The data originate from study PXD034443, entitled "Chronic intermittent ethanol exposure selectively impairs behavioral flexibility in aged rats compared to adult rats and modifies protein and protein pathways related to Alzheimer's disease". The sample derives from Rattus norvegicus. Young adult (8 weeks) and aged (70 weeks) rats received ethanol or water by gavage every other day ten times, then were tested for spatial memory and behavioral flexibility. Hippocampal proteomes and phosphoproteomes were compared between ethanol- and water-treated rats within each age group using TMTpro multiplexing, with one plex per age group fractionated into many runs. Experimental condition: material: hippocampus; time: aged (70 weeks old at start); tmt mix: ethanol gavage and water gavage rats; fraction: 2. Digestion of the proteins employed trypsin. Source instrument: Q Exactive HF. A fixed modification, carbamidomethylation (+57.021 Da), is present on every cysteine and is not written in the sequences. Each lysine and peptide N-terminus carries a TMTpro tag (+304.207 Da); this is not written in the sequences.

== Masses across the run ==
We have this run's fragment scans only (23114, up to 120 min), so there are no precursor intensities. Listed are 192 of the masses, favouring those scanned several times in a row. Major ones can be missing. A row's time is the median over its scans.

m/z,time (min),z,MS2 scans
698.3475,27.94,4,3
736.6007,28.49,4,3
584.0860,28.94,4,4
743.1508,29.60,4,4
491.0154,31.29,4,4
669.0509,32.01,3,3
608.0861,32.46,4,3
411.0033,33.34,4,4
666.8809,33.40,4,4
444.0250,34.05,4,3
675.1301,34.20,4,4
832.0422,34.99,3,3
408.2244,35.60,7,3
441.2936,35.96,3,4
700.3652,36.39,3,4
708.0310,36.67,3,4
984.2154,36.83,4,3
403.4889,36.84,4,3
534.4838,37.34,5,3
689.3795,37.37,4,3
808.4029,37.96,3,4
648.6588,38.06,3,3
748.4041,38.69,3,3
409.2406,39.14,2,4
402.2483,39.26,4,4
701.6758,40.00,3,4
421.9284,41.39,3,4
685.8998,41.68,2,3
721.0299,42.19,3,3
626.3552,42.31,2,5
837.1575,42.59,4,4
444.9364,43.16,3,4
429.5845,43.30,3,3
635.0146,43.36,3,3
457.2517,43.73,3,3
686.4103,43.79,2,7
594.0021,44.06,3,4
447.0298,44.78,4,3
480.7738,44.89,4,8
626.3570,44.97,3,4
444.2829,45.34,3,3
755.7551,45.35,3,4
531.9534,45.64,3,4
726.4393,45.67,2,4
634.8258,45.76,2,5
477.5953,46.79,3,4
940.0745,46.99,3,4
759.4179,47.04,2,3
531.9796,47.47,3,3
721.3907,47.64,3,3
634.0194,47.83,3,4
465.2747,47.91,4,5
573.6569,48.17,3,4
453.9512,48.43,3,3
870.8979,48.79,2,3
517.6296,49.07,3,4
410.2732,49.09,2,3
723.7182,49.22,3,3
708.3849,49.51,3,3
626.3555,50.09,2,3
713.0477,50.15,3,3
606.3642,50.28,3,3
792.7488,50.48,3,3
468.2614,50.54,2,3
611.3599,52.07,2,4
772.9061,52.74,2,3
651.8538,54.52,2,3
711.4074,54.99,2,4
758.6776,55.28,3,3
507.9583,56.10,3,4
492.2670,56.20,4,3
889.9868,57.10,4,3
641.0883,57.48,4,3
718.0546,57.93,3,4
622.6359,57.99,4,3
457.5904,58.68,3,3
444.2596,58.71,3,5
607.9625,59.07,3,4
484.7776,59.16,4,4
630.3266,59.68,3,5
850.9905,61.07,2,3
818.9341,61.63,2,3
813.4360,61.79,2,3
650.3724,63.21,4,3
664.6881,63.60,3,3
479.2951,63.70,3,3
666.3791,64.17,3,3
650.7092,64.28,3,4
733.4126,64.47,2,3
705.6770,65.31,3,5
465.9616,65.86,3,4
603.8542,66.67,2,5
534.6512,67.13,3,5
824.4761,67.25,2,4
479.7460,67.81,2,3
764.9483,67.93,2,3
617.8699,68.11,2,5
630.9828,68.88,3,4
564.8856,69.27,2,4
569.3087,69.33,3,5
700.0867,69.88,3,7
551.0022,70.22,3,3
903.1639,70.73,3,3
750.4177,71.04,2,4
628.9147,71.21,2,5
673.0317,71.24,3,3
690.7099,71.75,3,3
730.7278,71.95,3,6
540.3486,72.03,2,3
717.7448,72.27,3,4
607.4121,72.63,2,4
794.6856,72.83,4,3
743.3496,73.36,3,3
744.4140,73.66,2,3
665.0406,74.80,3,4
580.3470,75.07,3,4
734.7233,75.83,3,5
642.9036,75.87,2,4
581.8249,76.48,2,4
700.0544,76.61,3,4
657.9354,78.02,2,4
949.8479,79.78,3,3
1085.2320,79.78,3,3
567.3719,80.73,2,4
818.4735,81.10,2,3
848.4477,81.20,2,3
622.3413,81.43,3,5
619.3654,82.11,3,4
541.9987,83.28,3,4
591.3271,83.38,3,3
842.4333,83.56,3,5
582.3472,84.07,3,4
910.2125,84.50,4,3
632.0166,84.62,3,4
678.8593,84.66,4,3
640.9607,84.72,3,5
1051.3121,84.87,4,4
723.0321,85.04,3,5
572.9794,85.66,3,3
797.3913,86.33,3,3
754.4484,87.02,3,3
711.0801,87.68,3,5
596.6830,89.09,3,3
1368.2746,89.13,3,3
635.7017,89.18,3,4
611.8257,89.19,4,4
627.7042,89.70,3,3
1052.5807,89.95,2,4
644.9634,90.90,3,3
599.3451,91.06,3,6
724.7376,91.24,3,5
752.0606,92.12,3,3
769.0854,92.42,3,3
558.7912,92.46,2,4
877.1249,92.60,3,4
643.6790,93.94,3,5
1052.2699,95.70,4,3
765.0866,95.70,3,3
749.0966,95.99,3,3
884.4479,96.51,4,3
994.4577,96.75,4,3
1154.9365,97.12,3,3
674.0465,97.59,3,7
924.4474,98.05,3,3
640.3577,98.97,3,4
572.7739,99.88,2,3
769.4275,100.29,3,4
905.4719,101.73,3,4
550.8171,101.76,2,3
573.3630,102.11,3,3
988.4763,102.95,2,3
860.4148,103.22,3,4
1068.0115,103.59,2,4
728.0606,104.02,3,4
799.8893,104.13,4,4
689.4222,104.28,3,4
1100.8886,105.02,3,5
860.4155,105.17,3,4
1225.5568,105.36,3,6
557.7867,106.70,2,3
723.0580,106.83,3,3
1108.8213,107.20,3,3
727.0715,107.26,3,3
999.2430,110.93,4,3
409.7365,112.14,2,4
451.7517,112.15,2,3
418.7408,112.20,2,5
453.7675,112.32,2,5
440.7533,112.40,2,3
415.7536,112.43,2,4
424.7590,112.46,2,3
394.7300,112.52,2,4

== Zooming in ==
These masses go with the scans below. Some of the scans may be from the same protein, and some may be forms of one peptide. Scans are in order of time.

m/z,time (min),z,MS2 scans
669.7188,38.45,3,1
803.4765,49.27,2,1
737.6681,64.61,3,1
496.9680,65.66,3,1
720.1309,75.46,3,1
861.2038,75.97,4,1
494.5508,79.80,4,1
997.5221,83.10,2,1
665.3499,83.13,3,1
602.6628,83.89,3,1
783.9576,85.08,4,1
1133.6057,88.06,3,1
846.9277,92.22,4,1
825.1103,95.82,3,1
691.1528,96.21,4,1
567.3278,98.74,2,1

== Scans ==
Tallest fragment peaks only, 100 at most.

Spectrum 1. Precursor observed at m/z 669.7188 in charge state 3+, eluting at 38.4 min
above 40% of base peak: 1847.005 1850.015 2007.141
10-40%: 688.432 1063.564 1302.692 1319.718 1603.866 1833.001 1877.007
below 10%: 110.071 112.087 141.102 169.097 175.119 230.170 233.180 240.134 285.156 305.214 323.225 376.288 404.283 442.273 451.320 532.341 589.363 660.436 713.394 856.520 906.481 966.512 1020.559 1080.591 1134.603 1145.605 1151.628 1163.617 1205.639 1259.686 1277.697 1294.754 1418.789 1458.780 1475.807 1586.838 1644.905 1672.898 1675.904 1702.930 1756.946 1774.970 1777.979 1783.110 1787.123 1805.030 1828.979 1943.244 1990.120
ID: VQGVPAAPNRPIAQER
Confidence in the match: 99%
Competing matches: none in contention
Assigned peaks: 112.087 = imm(R-NH3); 175.119 = y1; 240.134 = PAA internal; 285.156 = QGV internal; 305.214 = intact tag; 376.288 = a1; 404.283 = b1; 532.341 = b2; 589.363 = b3; 660.436 = a4; 688.432 = b4; 713.394 = y6; 856.520 = b6; 966.512 = y8-NH3; 1063.564 = y9-NH3; 1080.591 = y9; 1134.603 = y10-NH3; 1151.628 = y10; 1205.639 = y11-NH3; 1294.754 = b10; 1302.692 = y12-NH3; 1319.718 = y12; 1418.789 = y13; 1458.780 = y14-NH3; 1475.807 = y14; 1586.838 = y15-NH3; 1603.866 = y15; 2007.141 = parent

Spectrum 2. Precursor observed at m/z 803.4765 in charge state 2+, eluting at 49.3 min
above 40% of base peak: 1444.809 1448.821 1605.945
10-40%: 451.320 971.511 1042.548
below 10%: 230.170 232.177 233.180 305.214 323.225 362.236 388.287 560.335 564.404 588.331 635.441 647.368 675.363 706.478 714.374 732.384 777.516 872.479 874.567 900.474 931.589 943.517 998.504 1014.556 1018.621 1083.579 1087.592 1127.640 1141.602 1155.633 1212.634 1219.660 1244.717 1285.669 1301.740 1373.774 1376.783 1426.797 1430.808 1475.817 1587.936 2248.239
ID: GPESGPAAALK
Confidence in the match: 99%
Competing matches: none in contention
Assigned peaks: 305.214 = intact tag; 362.236 = b1; 451.320 = y1; 560.335 = a3; 564.404 = y2; 588.331 = b3; 635.441 = y3; 647.368 = a4; 675.363 = b4; 706.478 = y4; 714.374 = b5-H2O; 732.384 = b5; 777.516 = y5; 872.479 = a7; 874.567 = y6; 900.474 = b7; 931.589 = y7; 943.517 = a8; 971.511 = b8; 1014.556 = a9; 1018.621 = y8; 1042.548 = b9; 1127.640 = a10; 1155.633 = b10; 1244.717 = y10; 1605.945 = parent

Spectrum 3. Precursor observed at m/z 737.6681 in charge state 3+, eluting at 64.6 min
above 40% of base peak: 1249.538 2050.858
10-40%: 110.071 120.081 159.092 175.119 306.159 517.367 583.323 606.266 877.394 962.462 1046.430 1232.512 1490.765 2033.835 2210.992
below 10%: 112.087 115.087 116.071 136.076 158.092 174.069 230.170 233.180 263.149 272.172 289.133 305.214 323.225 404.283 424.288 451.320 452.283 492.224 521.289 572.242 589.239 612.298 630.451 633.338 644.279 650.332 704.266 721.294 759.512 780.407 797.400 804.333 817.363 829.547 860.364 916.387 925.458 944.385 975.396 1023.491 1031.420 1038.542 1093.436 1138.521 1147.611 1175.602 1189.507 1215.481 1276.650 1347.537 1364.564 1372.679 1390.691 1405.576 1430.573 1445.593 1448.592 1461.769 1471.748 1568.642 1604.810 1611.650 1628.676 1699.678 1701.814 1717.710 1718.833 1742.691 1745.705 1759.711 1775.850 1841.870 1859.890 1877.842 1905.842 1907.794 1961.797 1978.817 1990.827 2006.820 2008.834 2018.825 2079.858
ID: FMYTDWADRDNGEMR
Confidence in the match: 99%
Competing matches: none in contention
Assigned peaks: 112.087 = imm(R-NH3); 120.081 = imm(F); 136.076 = imm(Y); 158.092 = y1-NH3; 159.092 = imm(W); 175.119 = y1; 289.133 = y2-NH3; 305.214 = intact tag; 306.159 = y2; 424.288 = a1; 452.283 = b1; 492.224 = y4; 583.323 = b2; 589.239 = y5-NH3; 606.266 = y5; 704.266 = y6-NH3; 721.294 = y6; 860.364 = y7-NH3; 877.394 = y7; 962.462 = b5; 975.396 = y8-NH3; 1046.430 = y9-NH3; 1232.512 = y10-NH3; 1249.538 = y10; 1347.537 = y11-NH3; 1364.564 = y11; 1448.592 = y12-NH3; 1611.650 = y13-NH3; 1628.676 = y13; 1742.691 = y14-NH3; 1759.711 = y14; 1877.842 = a13; 1905.842 = b13; 2210.992 = parent

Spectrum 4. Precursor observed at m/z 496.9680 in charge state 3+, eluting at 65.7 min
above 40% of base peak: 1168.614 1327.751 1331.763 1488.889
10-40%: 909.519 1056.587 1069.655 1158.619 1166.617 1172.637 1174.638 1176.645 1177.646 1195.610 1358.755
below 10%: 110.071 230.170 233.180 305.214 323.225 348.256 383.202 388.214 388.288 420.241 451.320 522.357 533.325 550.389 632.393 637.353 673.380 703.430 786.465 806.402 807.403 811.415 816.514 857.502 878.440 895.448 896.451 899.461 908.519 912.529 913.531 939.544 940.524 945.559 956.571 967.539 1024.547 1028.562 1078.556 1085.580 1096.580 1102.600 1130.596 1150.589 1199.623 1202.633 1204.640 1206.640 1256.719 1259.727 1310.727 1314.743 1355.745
ID: DLGLFSTK
Confidence in the match: 30%
Competing matches: none in contention
Assigned peaks: 305.214 = intact tag; 420.241 = b1; 451.320 = y1; 533.325 = b2; 703.430 = b4; 786.465 = y4; 939.544 = y6-NH3; 956.571 = y6; 1069.655 = y7; 1488.889 = parent

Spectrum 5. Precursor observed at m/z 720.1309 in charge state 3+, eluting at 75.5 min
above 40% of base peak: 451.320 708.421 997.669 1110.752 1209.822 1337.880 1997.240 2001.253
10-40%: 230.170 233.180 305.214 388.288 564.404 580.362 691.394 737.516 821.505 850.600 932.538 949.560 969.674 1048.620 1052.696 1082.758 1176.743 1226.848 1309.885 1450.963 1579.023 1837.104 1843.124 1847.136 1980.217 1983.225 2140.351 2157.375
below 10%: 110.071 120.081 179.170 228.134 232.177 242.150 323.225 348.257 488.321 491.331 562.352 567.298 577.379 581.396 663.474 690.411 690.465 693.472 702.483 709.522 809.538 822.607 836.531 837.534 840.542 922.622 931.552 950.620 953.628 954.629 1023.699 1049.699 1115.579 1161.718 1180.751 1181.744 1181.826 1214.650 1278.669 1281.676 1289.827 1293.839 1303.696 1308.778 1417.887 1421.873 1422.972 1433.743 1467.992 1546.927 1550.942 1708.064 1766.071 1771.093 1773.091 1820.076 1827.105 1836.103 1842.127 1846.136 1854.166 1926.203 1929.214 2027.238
ID: KLFLVQLQEK
Confidence in the match: 99%
Competing matches: none in contention
Assigned peaks: 120.081 = imm(F); 228.134 = VQ internal; 242.150 = QL internal; 305.214 = intact tag; 451.320 = y1; 562.352 = y2-H2O; 580.362 = y2; 690.411 = y3-H2O; 691.394 = y3-NH3; 708.421 = y3; 709.522 = a1; 737.516 = b1; 821.505 = y4; 822.607 = a2; 850.600 = b2; 931.552 = y5-H2O; 932.538 = y5-NH3; 949.560 = y5; 969.674 = a3; 997.669 = b3; 1082.758 = a4; 1110.752 = b4; 1161.718 = y7; 1181.826 = a5; 1209.822 = b5; 1308.778 = y8; 1309.885 = a6; 1337.880 = b6; 1421.873 = y9; 1422.972 = a7; 1450.963 = b7; 1579.023 = b8; 1708.064 = b9

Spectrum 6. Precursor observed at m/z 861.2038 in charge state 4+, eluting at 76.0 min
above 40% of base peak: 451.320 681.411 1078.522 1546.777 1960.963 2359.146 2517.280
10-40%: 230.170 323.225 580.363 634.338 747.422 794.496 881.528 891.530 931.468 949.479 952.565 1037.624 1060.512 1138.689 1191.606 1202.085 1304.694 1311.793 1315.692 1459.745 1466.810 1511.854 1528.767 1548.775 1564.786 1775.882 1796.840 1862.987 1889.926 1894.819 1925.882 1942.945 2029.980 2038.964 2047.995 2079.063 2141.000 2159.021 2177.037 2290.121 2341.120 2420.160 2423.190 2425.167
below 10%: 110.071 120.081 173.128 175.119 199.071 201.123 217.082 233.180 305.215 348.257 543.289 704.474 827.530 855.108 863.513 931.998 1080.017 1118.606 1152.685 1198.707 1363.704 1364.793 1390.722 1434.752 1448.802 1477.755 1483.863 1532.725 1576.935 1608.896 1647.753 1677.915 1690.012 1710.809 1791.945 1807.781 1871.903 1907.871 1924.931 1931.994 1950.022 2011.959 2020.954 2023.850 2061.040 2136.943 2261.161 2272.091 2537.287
ID: SSKGS[Phospho]PTGSSPNNASELSLASLTEK
Confidence in the match: 85%
Competing matches: SS[Phospho]KGSPTGSSPNNASELSLASLTEK (10%)
Assigned peaks under the best match: 173.128 = LS-CO internal; 199.071 = SE-H2O internal; 201.123 = LS internal; 217.082 = SE internal; 305.215 = intact tag; 451.320 = y1; 580.363 = y2; 681.411 = y3; 794.496 = y4; 863.513 = y5-H2O; 881.528 = y5; 931.998 = b14-H3PO4^2; 952.565 = y6; 1037.624 = b5-H3PO4; 1080.017 = b16-H2O^2; 1152.685 = y8; 1315.692 = b7-H2O; 1390.722 = b8; 1459.745 = b9-H2O; 1466.810 = b10-H3PO4; 1477.755 = b9; 1546.777 = b10-H2O; 1564.786 = b10; 1677.915 = b12-H3PO4; 1775.882 = b12; 1791.945 = b13-H3PO4; 1862.987 = b14-H3PO4; 1871.903 = b13-H2O; 1889.926 = b13; 1942.945 = b14-H2O; 1950.022 = b15-H3PO4; 1960.963 = b14; 2029.980 = b15-H2O; 2047.995 = b15; 2079.063 = b16-H3PO4; 2159.021 = b16-H2O; 2177.037 = b16; 2290.121 = b17; 2359.146 = b18-H2O

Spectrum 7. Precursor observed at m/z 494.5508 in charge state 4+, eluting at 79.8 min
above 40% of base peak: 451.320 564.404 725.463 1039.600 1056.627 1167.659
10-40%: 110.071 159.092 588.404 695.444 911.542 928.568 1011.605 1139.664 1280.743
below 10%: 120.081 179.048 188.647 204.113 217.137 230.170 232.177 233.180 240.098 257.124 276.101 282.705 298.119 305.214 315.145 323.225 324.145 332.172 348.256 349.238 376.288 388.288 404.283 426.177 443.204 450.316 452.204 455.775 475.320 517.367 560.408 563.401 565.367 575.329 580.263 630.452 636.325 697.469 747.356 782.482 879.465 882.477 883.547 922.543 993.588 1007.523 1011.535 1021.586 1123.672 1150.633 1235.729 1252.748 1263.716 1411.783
ID: VALHWQQLMLK
Confidence in the match: 99%
Competing matches: none in contention
Assigned peaks: 110.071 = imm(H); 159.092 = imm(W); 257.124 = QQ internal; 282.705 = y2^2; 305.214 = intact tag; 315.145 = WQ internal; 324.145 = HW internal; 376.288 = a1; 404.283 = b1; 443.204 = WQQ internal; 451.320 = y1; 452.204 = HWQ internal; 475.320 = b2; 560.408 = a3; 564.404 = y2; 575.329 = b7-H2O^2; 580.263 = HWQQ internal; 588.404 = b3; 695.444 = y3; 697.469 = a4; 725.463 = b4; 883.547 = a5; 911.542 = b5; 1011.605 = a6; 1021.586 = b6-H2O; 1039.600 = b6; 1139.664 = a7; 1150.633 = b7-NH3; 1167.659 = b7; 1252.748 = a8; 1263.716 = b8-NH3; 1280.743 = b8; 1411.783 = b9

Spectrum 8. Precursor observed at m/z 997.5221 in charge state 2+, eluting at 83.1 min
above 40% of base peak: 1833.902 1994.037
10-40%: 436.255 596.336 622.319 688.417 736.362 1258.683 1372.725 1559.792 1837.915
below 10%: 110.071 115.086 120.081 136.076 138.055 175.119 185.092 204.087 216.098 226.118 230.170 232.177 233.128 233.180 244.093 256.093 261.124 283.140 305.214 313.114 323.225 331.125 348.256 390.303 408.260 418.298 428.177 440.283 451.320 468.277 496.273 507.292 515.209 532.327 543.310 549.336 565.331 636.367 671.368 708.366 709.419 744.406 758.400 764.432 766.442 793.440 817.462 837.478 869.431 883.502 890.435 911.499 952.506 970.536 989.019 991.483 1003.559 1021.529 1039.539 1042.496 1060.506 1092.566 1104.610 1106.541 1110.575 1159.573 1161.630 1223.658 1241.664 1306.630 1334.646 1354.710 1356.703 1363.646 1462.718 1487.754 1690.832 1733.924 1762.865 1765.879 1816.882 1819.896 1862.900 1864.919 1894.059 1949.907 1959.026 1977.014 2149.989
ID: MADNPGTSVEGVLMLR
Confidence in the match: 99%
Competing matches: none in contention
Assigned peaks: 175.119 = y1; 305.214 = intact tag; 408.260 = a1; 436.255 = b1; 507.292 = b2; 532.327 = y4; 622.319 = b3; 688.417 = y6; 708.366 = a4; 736.362 = b4; 817.462 = y7; 890.435 = b6; 991.483 = b7; 1003.559 = y9; 1060.506 = b8-H2O; 1104.610 = y10; 1159.573 = b9-H2O; 1161.630 = y11; 1241.664 = y12-NH3; 1258.683 = y12; 1306.630 = b10; 1354.710 = y13-H2O; 1363.646 = b11; 1372.725 = y13; 1462.718 = b12; 1487.754 = y14; 1994.037 = parent

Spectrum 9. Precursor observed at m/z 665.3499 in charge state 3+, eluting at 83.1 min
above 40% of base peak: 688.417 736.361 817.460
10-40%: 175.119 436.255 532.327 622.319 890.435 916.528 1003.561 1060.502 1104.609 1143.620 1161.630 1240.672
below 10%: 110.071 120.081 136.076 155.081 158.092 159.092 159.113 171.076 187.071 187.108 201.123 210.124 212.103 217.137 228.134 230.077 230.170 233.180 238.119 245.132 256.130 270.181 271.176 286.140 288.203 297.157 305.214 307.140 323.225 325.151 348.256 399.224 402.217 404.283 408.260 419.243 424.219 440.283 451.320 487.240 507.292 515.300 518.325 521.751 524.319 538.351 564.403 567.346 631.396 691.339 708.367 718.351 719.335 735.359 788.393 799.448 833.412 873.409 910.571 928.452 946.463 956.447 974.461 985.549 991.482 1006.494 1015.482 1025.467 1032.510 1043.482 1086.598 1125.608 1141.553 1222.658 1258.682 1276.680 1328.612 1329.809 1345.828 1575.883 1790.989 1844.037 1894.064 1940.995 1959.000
The same neutral mass as scan 8, in a different charge state and at about the same time. Recurring here: scan 8's y1, y4, y6, y7, y9, y10, y11 and y12.
ID: MADNPGTSVEGVLMLR
Confidence in the match: 99%
Competing matches: none in contention
Assigned peaks: 155.081 = PG internal; 158.092 = y1-NH3; 159.113 = SV-CO internal; 175.119 = y1; 187.071 = AD internal; 187.108 = SV internal; 210.124 = y3^2; 212.103 = NP internal; 217.137 = LM-CO internal; 230.077 = DN internal; 238.119 = PGT-H2O internal; 245.132 = LM internal; 256.130 = PGT internal; 270.181 = GVL internal; 271.176 = y2-NH3; 286.140 = VEG internal; 288.203 = y2; 305.214 = intact tag; 399.224 = EGVL internal; 402.217 = y3-NH3; 408.260 = a1; 419.243 = y3; 436.255 = b1; 507.292 = b2; 515.300 = y4-NH3; 532.327 = y4; 622.319 = b3; 631.396 = y5; 688.417 = y6; 708.367 = a4; 718.351 = b4-H2O; 719.335 = b4-NH3; 736.361 = b4; 799.448 = y7-H2O; 817.460 = y7; 833.412 = b5; 873.409 = b6-NH3; 890.435 = b6; 916.528 = y8; 974.461 = b7-NH3; 985.549 = y9-H2O; 991.482 = b7; 1003.561 = y9; 1060.502 = b8-H2O; 1086.598 = y10-H2O; 1104.609 = y10; 1143.620 = y11-H2O; 1161.630 = y11; 1240.672 = y12-H2O; 1258.682 = y12

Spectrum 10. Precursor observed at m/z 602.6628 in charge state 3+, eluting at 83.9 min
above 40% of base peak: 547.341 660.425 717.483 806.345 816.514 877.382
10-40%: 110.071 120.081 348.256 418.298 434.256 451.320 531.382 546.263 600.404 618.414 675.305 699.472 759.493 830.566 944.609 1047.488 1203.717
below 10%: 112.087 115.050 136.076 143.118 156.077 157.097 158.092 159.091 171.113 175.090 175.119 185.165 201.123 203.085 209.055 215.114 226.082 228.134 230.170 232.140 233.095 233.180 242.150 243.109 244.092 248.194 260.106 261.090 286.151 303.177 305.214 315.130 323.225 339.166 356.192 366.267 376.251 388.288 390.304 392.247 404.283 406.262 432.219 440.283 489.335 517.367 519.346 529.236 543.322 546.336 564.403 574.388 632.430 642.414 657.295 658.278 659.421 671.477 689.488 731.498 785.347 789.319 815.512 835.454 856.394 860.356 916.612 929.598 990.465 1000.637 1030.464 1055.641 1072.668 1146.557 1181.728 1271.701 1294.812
ID: ELLVGLAMENEAGR
Confidence in the match: 99%
Competing matches: none in contention
Assigned peaks: 112.087 = imm(R-NH3); 143.118 = GL-CO internal; 157.097 = VG internal; 158.092 = y1-NH3; 171.113 = GL internal; 175.090 = AM-CO internal; 175.119 = y1; 203.085 = AM internal; 215.114 = y2-NH3; 226.082 = EN-H2O internal; 232.140 = y2; 233.095 = ME-CO internal; 242.150 = GLA internal; 244.092 = EN internal; 261.090 = ME internal; 286.151 = y3-NH3; 303.177 = y3; 305.214 = intact tag; 315.130 = NEA internal; 406.262 = a1; 432.219 = y4; 434.256 = b1; 519.346 = a2; 529.236 = y5-NH3; 546.263 = y5; 547.341 = b2; 632.430 = a3; 642.414 = b3-H2O; 657.295 = y6-H2O; 658.278 = y6-NH3; 660.425 = b3; 675.305 = y6; 731.498 = a4; 759.493 = b4; 789.319 = y7-NH3; 806.345 = y7; 816.514 = b5; 860.356 = y8-NH3; 877.382 = y8; 929.598 = b6; 990.465 = y9; 1000.637 = b7; 1030.464 = y10-NH3; 1047.488 = y10; 1146.557 = y11

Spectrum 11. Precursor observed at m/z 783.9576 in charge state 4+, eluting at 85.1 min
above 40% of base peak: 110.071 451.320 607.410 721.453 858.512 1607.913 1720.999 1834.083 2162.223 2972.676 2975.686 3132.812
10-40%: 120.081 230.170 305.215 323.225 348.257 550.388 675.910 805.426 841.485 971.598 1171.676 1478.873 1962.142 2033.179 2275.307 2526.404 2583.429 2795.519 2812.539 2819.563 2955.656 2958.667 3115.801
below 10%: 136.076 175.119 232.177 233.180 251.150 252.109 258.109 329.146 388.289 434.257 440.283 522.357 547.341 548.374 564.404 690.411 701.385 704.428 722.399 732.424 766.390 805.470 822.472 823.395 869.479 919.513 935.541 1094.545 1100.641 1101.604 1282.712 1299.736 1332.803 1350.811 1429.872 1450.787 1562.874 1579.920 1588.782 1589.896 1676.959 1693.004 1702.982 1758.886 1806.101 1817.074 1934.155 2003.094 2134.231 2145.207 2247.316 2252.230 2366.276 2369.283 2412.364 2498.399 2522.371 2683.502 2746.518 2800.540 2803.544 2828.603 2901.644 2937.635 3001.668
ID: EIEELKQELIQAEIHNGVK
Confidence in the match: 99%
Competing matches: none in contention
Assigned peaks: 110.071 = imm(H); 251.150 = IH internal; 252.109 = HN internal; 258.109 = QE internal; 305.215 = intact tag; 329.146 = QAE internal; 434.257 = b1; 451.320 = y1; 547.341 = b2; 550.388 = y2; 607.410 = y3; 675.910 = b6^2; 690.411 = KQE internal; 704.428 = y4-NH3; 721.453 = y4; 805.426 = b4; 841.485 = y5-NH3; 858.512 = y5; 971.598 = y6; 1100.641 = y7; 1171.676 = y8; 1282.712 = y9-NH3; 1299.736 = y9; 1332.803 = b6-H2O; 1350.811 = b6; 1478.873 = b7; 1579.920 = a8; 1589.896 = b8-H2O; 1607.913 = b8; 1693.004 = a9; 1702.982 = b9-H2O; 1720.999 = b9; 1834.083 = b10; 1934.155 = a11; 1962.142 = b11; 2033.179 = b12; 2134.231 = a13; 2145.207 = b13-NH3; 2162.223 = b13; 2247.316 = a14; 2275.307 = b14; 2412.364 = b15; 2498.399 = a16; 2526.404 = b16; 2583.429 = b17; 3132.812 = parent

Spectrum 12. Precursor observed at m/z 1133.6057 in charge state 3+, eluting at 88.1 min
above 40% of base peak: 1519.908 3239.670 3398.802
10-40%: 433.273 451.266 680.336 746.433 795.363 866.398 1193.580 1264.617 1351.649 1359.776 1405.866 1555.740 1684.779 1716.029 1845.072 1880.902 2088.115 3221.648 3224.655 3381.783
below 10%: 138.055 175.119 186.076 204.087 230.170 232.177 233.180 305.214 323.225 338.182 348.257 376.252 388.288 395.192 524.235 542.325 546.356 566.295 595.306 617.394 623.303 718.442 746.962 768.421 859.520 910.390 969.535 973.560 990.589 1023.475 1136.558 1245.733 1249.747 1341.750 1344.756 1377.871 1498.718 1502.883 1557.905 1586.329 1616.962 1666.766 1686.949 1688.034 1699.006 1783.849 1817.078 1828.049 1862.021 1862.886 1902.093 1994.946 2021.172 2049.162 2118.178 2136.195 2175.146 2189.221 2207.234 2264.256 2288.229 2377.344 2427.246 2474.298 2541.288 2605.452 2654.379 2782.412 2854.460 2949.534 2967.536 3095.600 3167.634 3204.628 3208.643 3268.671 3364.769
ID: none found

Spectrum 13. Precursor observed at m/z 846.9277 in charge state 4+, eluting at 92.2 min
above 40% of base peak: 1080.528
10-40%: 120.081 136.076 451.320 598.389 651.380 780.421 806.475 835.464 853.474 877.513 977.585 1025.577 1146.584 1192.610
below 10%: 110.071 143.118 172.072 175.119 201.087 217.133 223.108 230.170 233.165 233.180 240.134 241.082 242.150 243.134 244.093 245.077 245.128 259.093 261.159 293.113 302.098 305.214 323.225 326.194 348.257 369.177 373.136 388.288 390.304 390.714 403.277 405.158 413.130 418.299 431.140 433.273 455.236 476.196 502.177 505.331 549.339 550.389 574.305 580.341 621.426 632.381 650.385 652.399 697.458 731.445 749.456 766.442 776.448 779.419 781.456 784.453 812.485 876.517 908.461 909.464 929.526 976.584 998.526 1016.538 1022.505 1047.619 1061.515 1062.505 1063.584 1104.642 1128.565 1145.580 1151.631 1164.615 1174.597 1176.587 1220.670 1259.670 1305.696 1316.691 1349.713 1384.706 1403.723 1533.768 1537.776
ID: ISFNSYELGSLQAEDDASQPFCAVK
Confidence in the match: 99%
Competing matches: none in contention
Assigned peaks: 120.081 = imm(F); 136.076 = imm(Y); 302.098 = DDA internal; 305.214 = intact tag; 390.304 = a1; 405.158 = PFC internal; 418.299 = b1; 431.140 = AEDD internal; 451.320 = y1; 476.196 = PFCA internal; 505.331 = b2; 550.389 = y2; 621.426 = y3; 652.399 = b3; 766.442 = b4; 781.456 = y4; 835.464 = b5-H2O; 853.474 = b5; 998.526 = b6-H2O; 1016.538 = b6; 1025.577 = y6; 1145.580 = b7; 1384.706 = b10-H2O

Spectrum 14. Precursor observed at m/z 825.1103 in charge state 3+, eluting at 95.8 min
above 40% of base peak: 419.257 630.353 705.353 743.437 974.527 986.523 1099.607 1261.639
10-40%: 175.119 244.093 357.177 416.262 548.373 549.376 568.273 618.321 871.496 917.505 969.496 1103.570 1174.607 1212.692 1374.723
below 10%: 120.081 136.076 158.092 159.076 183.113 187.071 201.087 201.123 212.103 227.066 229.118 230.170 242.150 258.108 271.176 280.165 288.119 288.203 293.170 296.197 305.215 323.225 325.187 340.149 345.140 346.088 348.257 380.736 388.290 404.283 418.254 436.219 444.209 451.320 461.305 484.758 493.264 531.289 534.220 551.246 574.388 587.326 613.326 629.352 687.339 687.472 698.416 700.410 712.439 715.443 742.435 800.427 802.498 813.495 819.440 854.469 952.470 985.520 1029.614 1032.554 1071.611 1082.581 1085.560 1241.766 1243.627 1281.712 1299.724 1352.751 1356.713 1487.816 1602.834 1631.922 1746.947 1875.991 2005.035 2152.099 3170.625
ID: NPNLQDLLSAEGVLSSDGALR
Confidence in the match: 99%
Competing matches: none in contention
Assigned peaks: 158.092 = y1-NH3; 159.076 = SA internal; 175.119 = y1; 183.113 = LS-H2O internal; 187.071 = EG internal; 201.087 = AE internal; 201.123 = LS internal; 212.103 = PN internal; 229.118 = DL internal; 242.150 = LQ internal; 244.093 = QD internal; 258.108 = AEG internal; 271.176 = y2-NH3; 288.119 = SAE internal; 288.203 = y2; 305.215 = intact tag; 325.187 = PNL internal; 345.140 = SAEG internal; 357.177 = LQD internal; 416.262 = y4; 419.257 = b1; 531.289 = y5; 568.273 = PNLQD internal; 613.326 = b3-NH3; 618.321 = y6; 630.353 = b3; 687.339 = y7-H2O; 705.353 = y7; 715.443 = a4; 743.437 = b4; 800.427 = y8-H2O; 819.440 = parent-NH3^3; 854.469 = b5-NH3; 871.496 = b5; 917.505 = y9; 969.496 = b6-NH3; 974.527 = y10; 986.523 = b6; 1071.611 = a7; 1082.581 = b7-NH3; 1085.560 = y11-H2O; 1099.607 = b7; 1103.570 = y11; 1174.607 = y12; 1212.692 = b8; 1243.627 = y13-H2O; 1261.639 = y13; 1281.712 = b9-H2O; 1299.724 = b9; 1352.751 = b10-H2O; 1356.713 = y14-H2O; 1374.723 = y14; 1487.816 = y15; 1602.834 = y16

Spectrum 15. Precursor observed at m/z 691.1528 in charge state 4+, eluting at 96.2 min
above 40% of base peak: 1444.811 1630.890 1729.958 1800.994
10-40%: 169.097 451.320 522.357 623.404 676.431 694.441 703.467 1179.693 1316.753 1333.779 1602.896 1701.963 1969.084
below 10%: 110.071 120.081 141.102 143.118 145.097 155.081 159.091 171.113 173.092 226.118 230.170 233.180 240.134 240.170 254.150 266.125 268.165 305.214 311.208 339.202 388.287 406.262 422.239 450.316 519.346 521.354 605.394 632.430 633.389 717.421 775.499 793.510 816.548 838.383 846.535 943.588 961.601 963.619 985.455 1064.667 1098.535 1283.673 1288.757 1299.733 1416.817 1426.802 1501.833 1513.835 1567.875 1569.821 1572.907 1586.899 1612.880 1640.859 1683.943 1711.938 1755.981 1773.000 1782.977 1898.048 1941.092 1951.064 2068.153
ID: TLLALFTDHQWVAPAVATAK
Confidence in the match: 99%
Competing matches: none in contention
Assigned peaks: 110.071 = imm(H); 120.081 = imm(F); 141.102 = AP-CO internal; 143.118 = VA-CO internal; 145.097 = AT-CO internal; 155.081 = AT-H2O internal; 159.091 = imm(W); 169.097 = AP internal; 171.113 = VA internal; 173.092 = AT internal; 240.134 = APA internal; 266.125 = HQ internal; 268.165 = VAP internal; 305.214 = intact tag; 339.202 = VAPA internal; 406.262 = b1; 451.320 = y1; 519.346 = b2; 522.357 = y2; 605.394 = y3-H2O; 623.404 = y3; 632.430 = b3; 676.431 = y4-H2O; 694.441 = y4; 703.467 = b4; 775.499 = y5-H2O; 793.510 = y5; 816.548 = b5; 846.535 = y6-H2O; 943.588 = y7-H2O; 961.601 = y7; 963.619 = b6; 1064.667 = b7; 1179.693 = b8; 1288.757 = a9; 1316.753 = b9; 1416.817 = a10; 1426.802 = b10-H2O; 1444.811 = b10; 1602.896 = a11; 1612.880 = b11-H2O; 1630.890 = b11; 1701.963 = a12; 1711.938 = b12-H2O; 1729.958 = b12; 1773.000 = a13; 1782.977 = b13-H2O; 1800.994 = b13; 1898.048 = b14; 1941.092 = a15; 1951.064 = b15-H2O; 1969.084 = b15; 2068.153 = b16

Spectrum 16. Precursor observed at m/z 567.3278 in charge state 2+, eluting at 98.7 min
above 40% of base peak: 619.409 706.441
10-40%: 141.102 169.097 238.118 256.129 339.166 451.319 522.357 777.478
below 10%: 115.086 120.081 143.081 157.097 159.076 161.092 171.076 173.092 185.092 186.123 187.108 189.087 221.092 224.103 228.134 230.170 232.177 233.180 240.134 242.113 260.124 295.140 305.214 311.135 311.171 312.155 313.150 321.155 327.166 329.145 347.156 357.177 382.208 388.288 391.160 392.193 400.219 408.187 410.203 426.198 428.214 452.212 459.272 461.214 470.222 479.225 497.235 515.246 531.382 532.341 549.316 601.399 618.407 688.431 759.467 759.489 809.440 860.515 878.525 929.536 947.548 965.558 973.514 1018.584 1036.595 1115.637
ID: no reliable match

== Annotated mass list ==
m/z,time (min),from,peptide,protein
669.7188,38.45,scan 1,VQGVPAAPNRPIAQER,Kalrn
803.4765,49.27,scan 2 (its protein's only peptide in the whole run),GPESGPAAALK,Shank2 (rests on one peptide)
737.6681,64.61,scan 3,FMYTDWADRDNGEMR,Nlgn2
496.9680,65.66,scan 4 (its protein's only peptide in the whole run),DLGLFSTK (only a guess),"Kdm6a, if the peptide is right (rests on one peptide)"
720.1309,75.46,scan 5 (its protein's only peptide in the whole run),KLFLVQLQEK,Nudt21 (rests on one peptide)
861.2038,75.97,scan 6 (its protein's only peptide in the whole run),SSKGS[Phospho]PTGSSPNNASELSLASLTEK (site uncertain),Specc1 (rests on one peptide)
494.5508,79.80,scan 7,VALHWQQLMLK,Kalrn
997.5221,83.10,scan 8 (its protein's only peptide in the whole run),MADNPGTSVEGVLMLR,Sytl5 (rests on one peptide)
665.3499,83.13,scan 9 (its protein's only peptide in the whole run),MADNPGTSVEGVLMLR,Sytl5 (rests on one peptide)
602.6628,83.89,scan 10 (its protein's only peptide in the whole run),ELLVGLAMENEAGR,Ahsa2 (rests on one peptide)
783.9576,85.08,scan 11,EIEELKQELIQAEIHNGVK,Aimp1
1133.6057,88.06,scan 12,not assigned,-
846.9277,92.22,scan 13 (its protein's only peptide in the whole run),ISFNSYELGSLQAEDDASQPFCAVK,Prkcd (rests on one peptide)
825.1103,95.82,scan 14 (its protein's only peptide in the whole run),NPNLQDLLSAEGVLSSDGALR,Msto1 (rests on one peptide)
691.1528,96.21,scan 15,TLLALFTDHQWVAPAVATAK,Nlgn2
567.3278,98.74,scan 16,not assigned,-

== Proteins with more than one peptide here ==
- Scans 1 and 7: 2 peptides of Kalirin (Kalrn, P97924). These scans cover residues 957-967 and 2538-2553 of its 2959 residues.
- Scans 3 and 15: 2 peptides of Neuroligin-2 (Nlgn2, Q62888). These scans cover residues 433-447 and 450-469 of its 836 residues.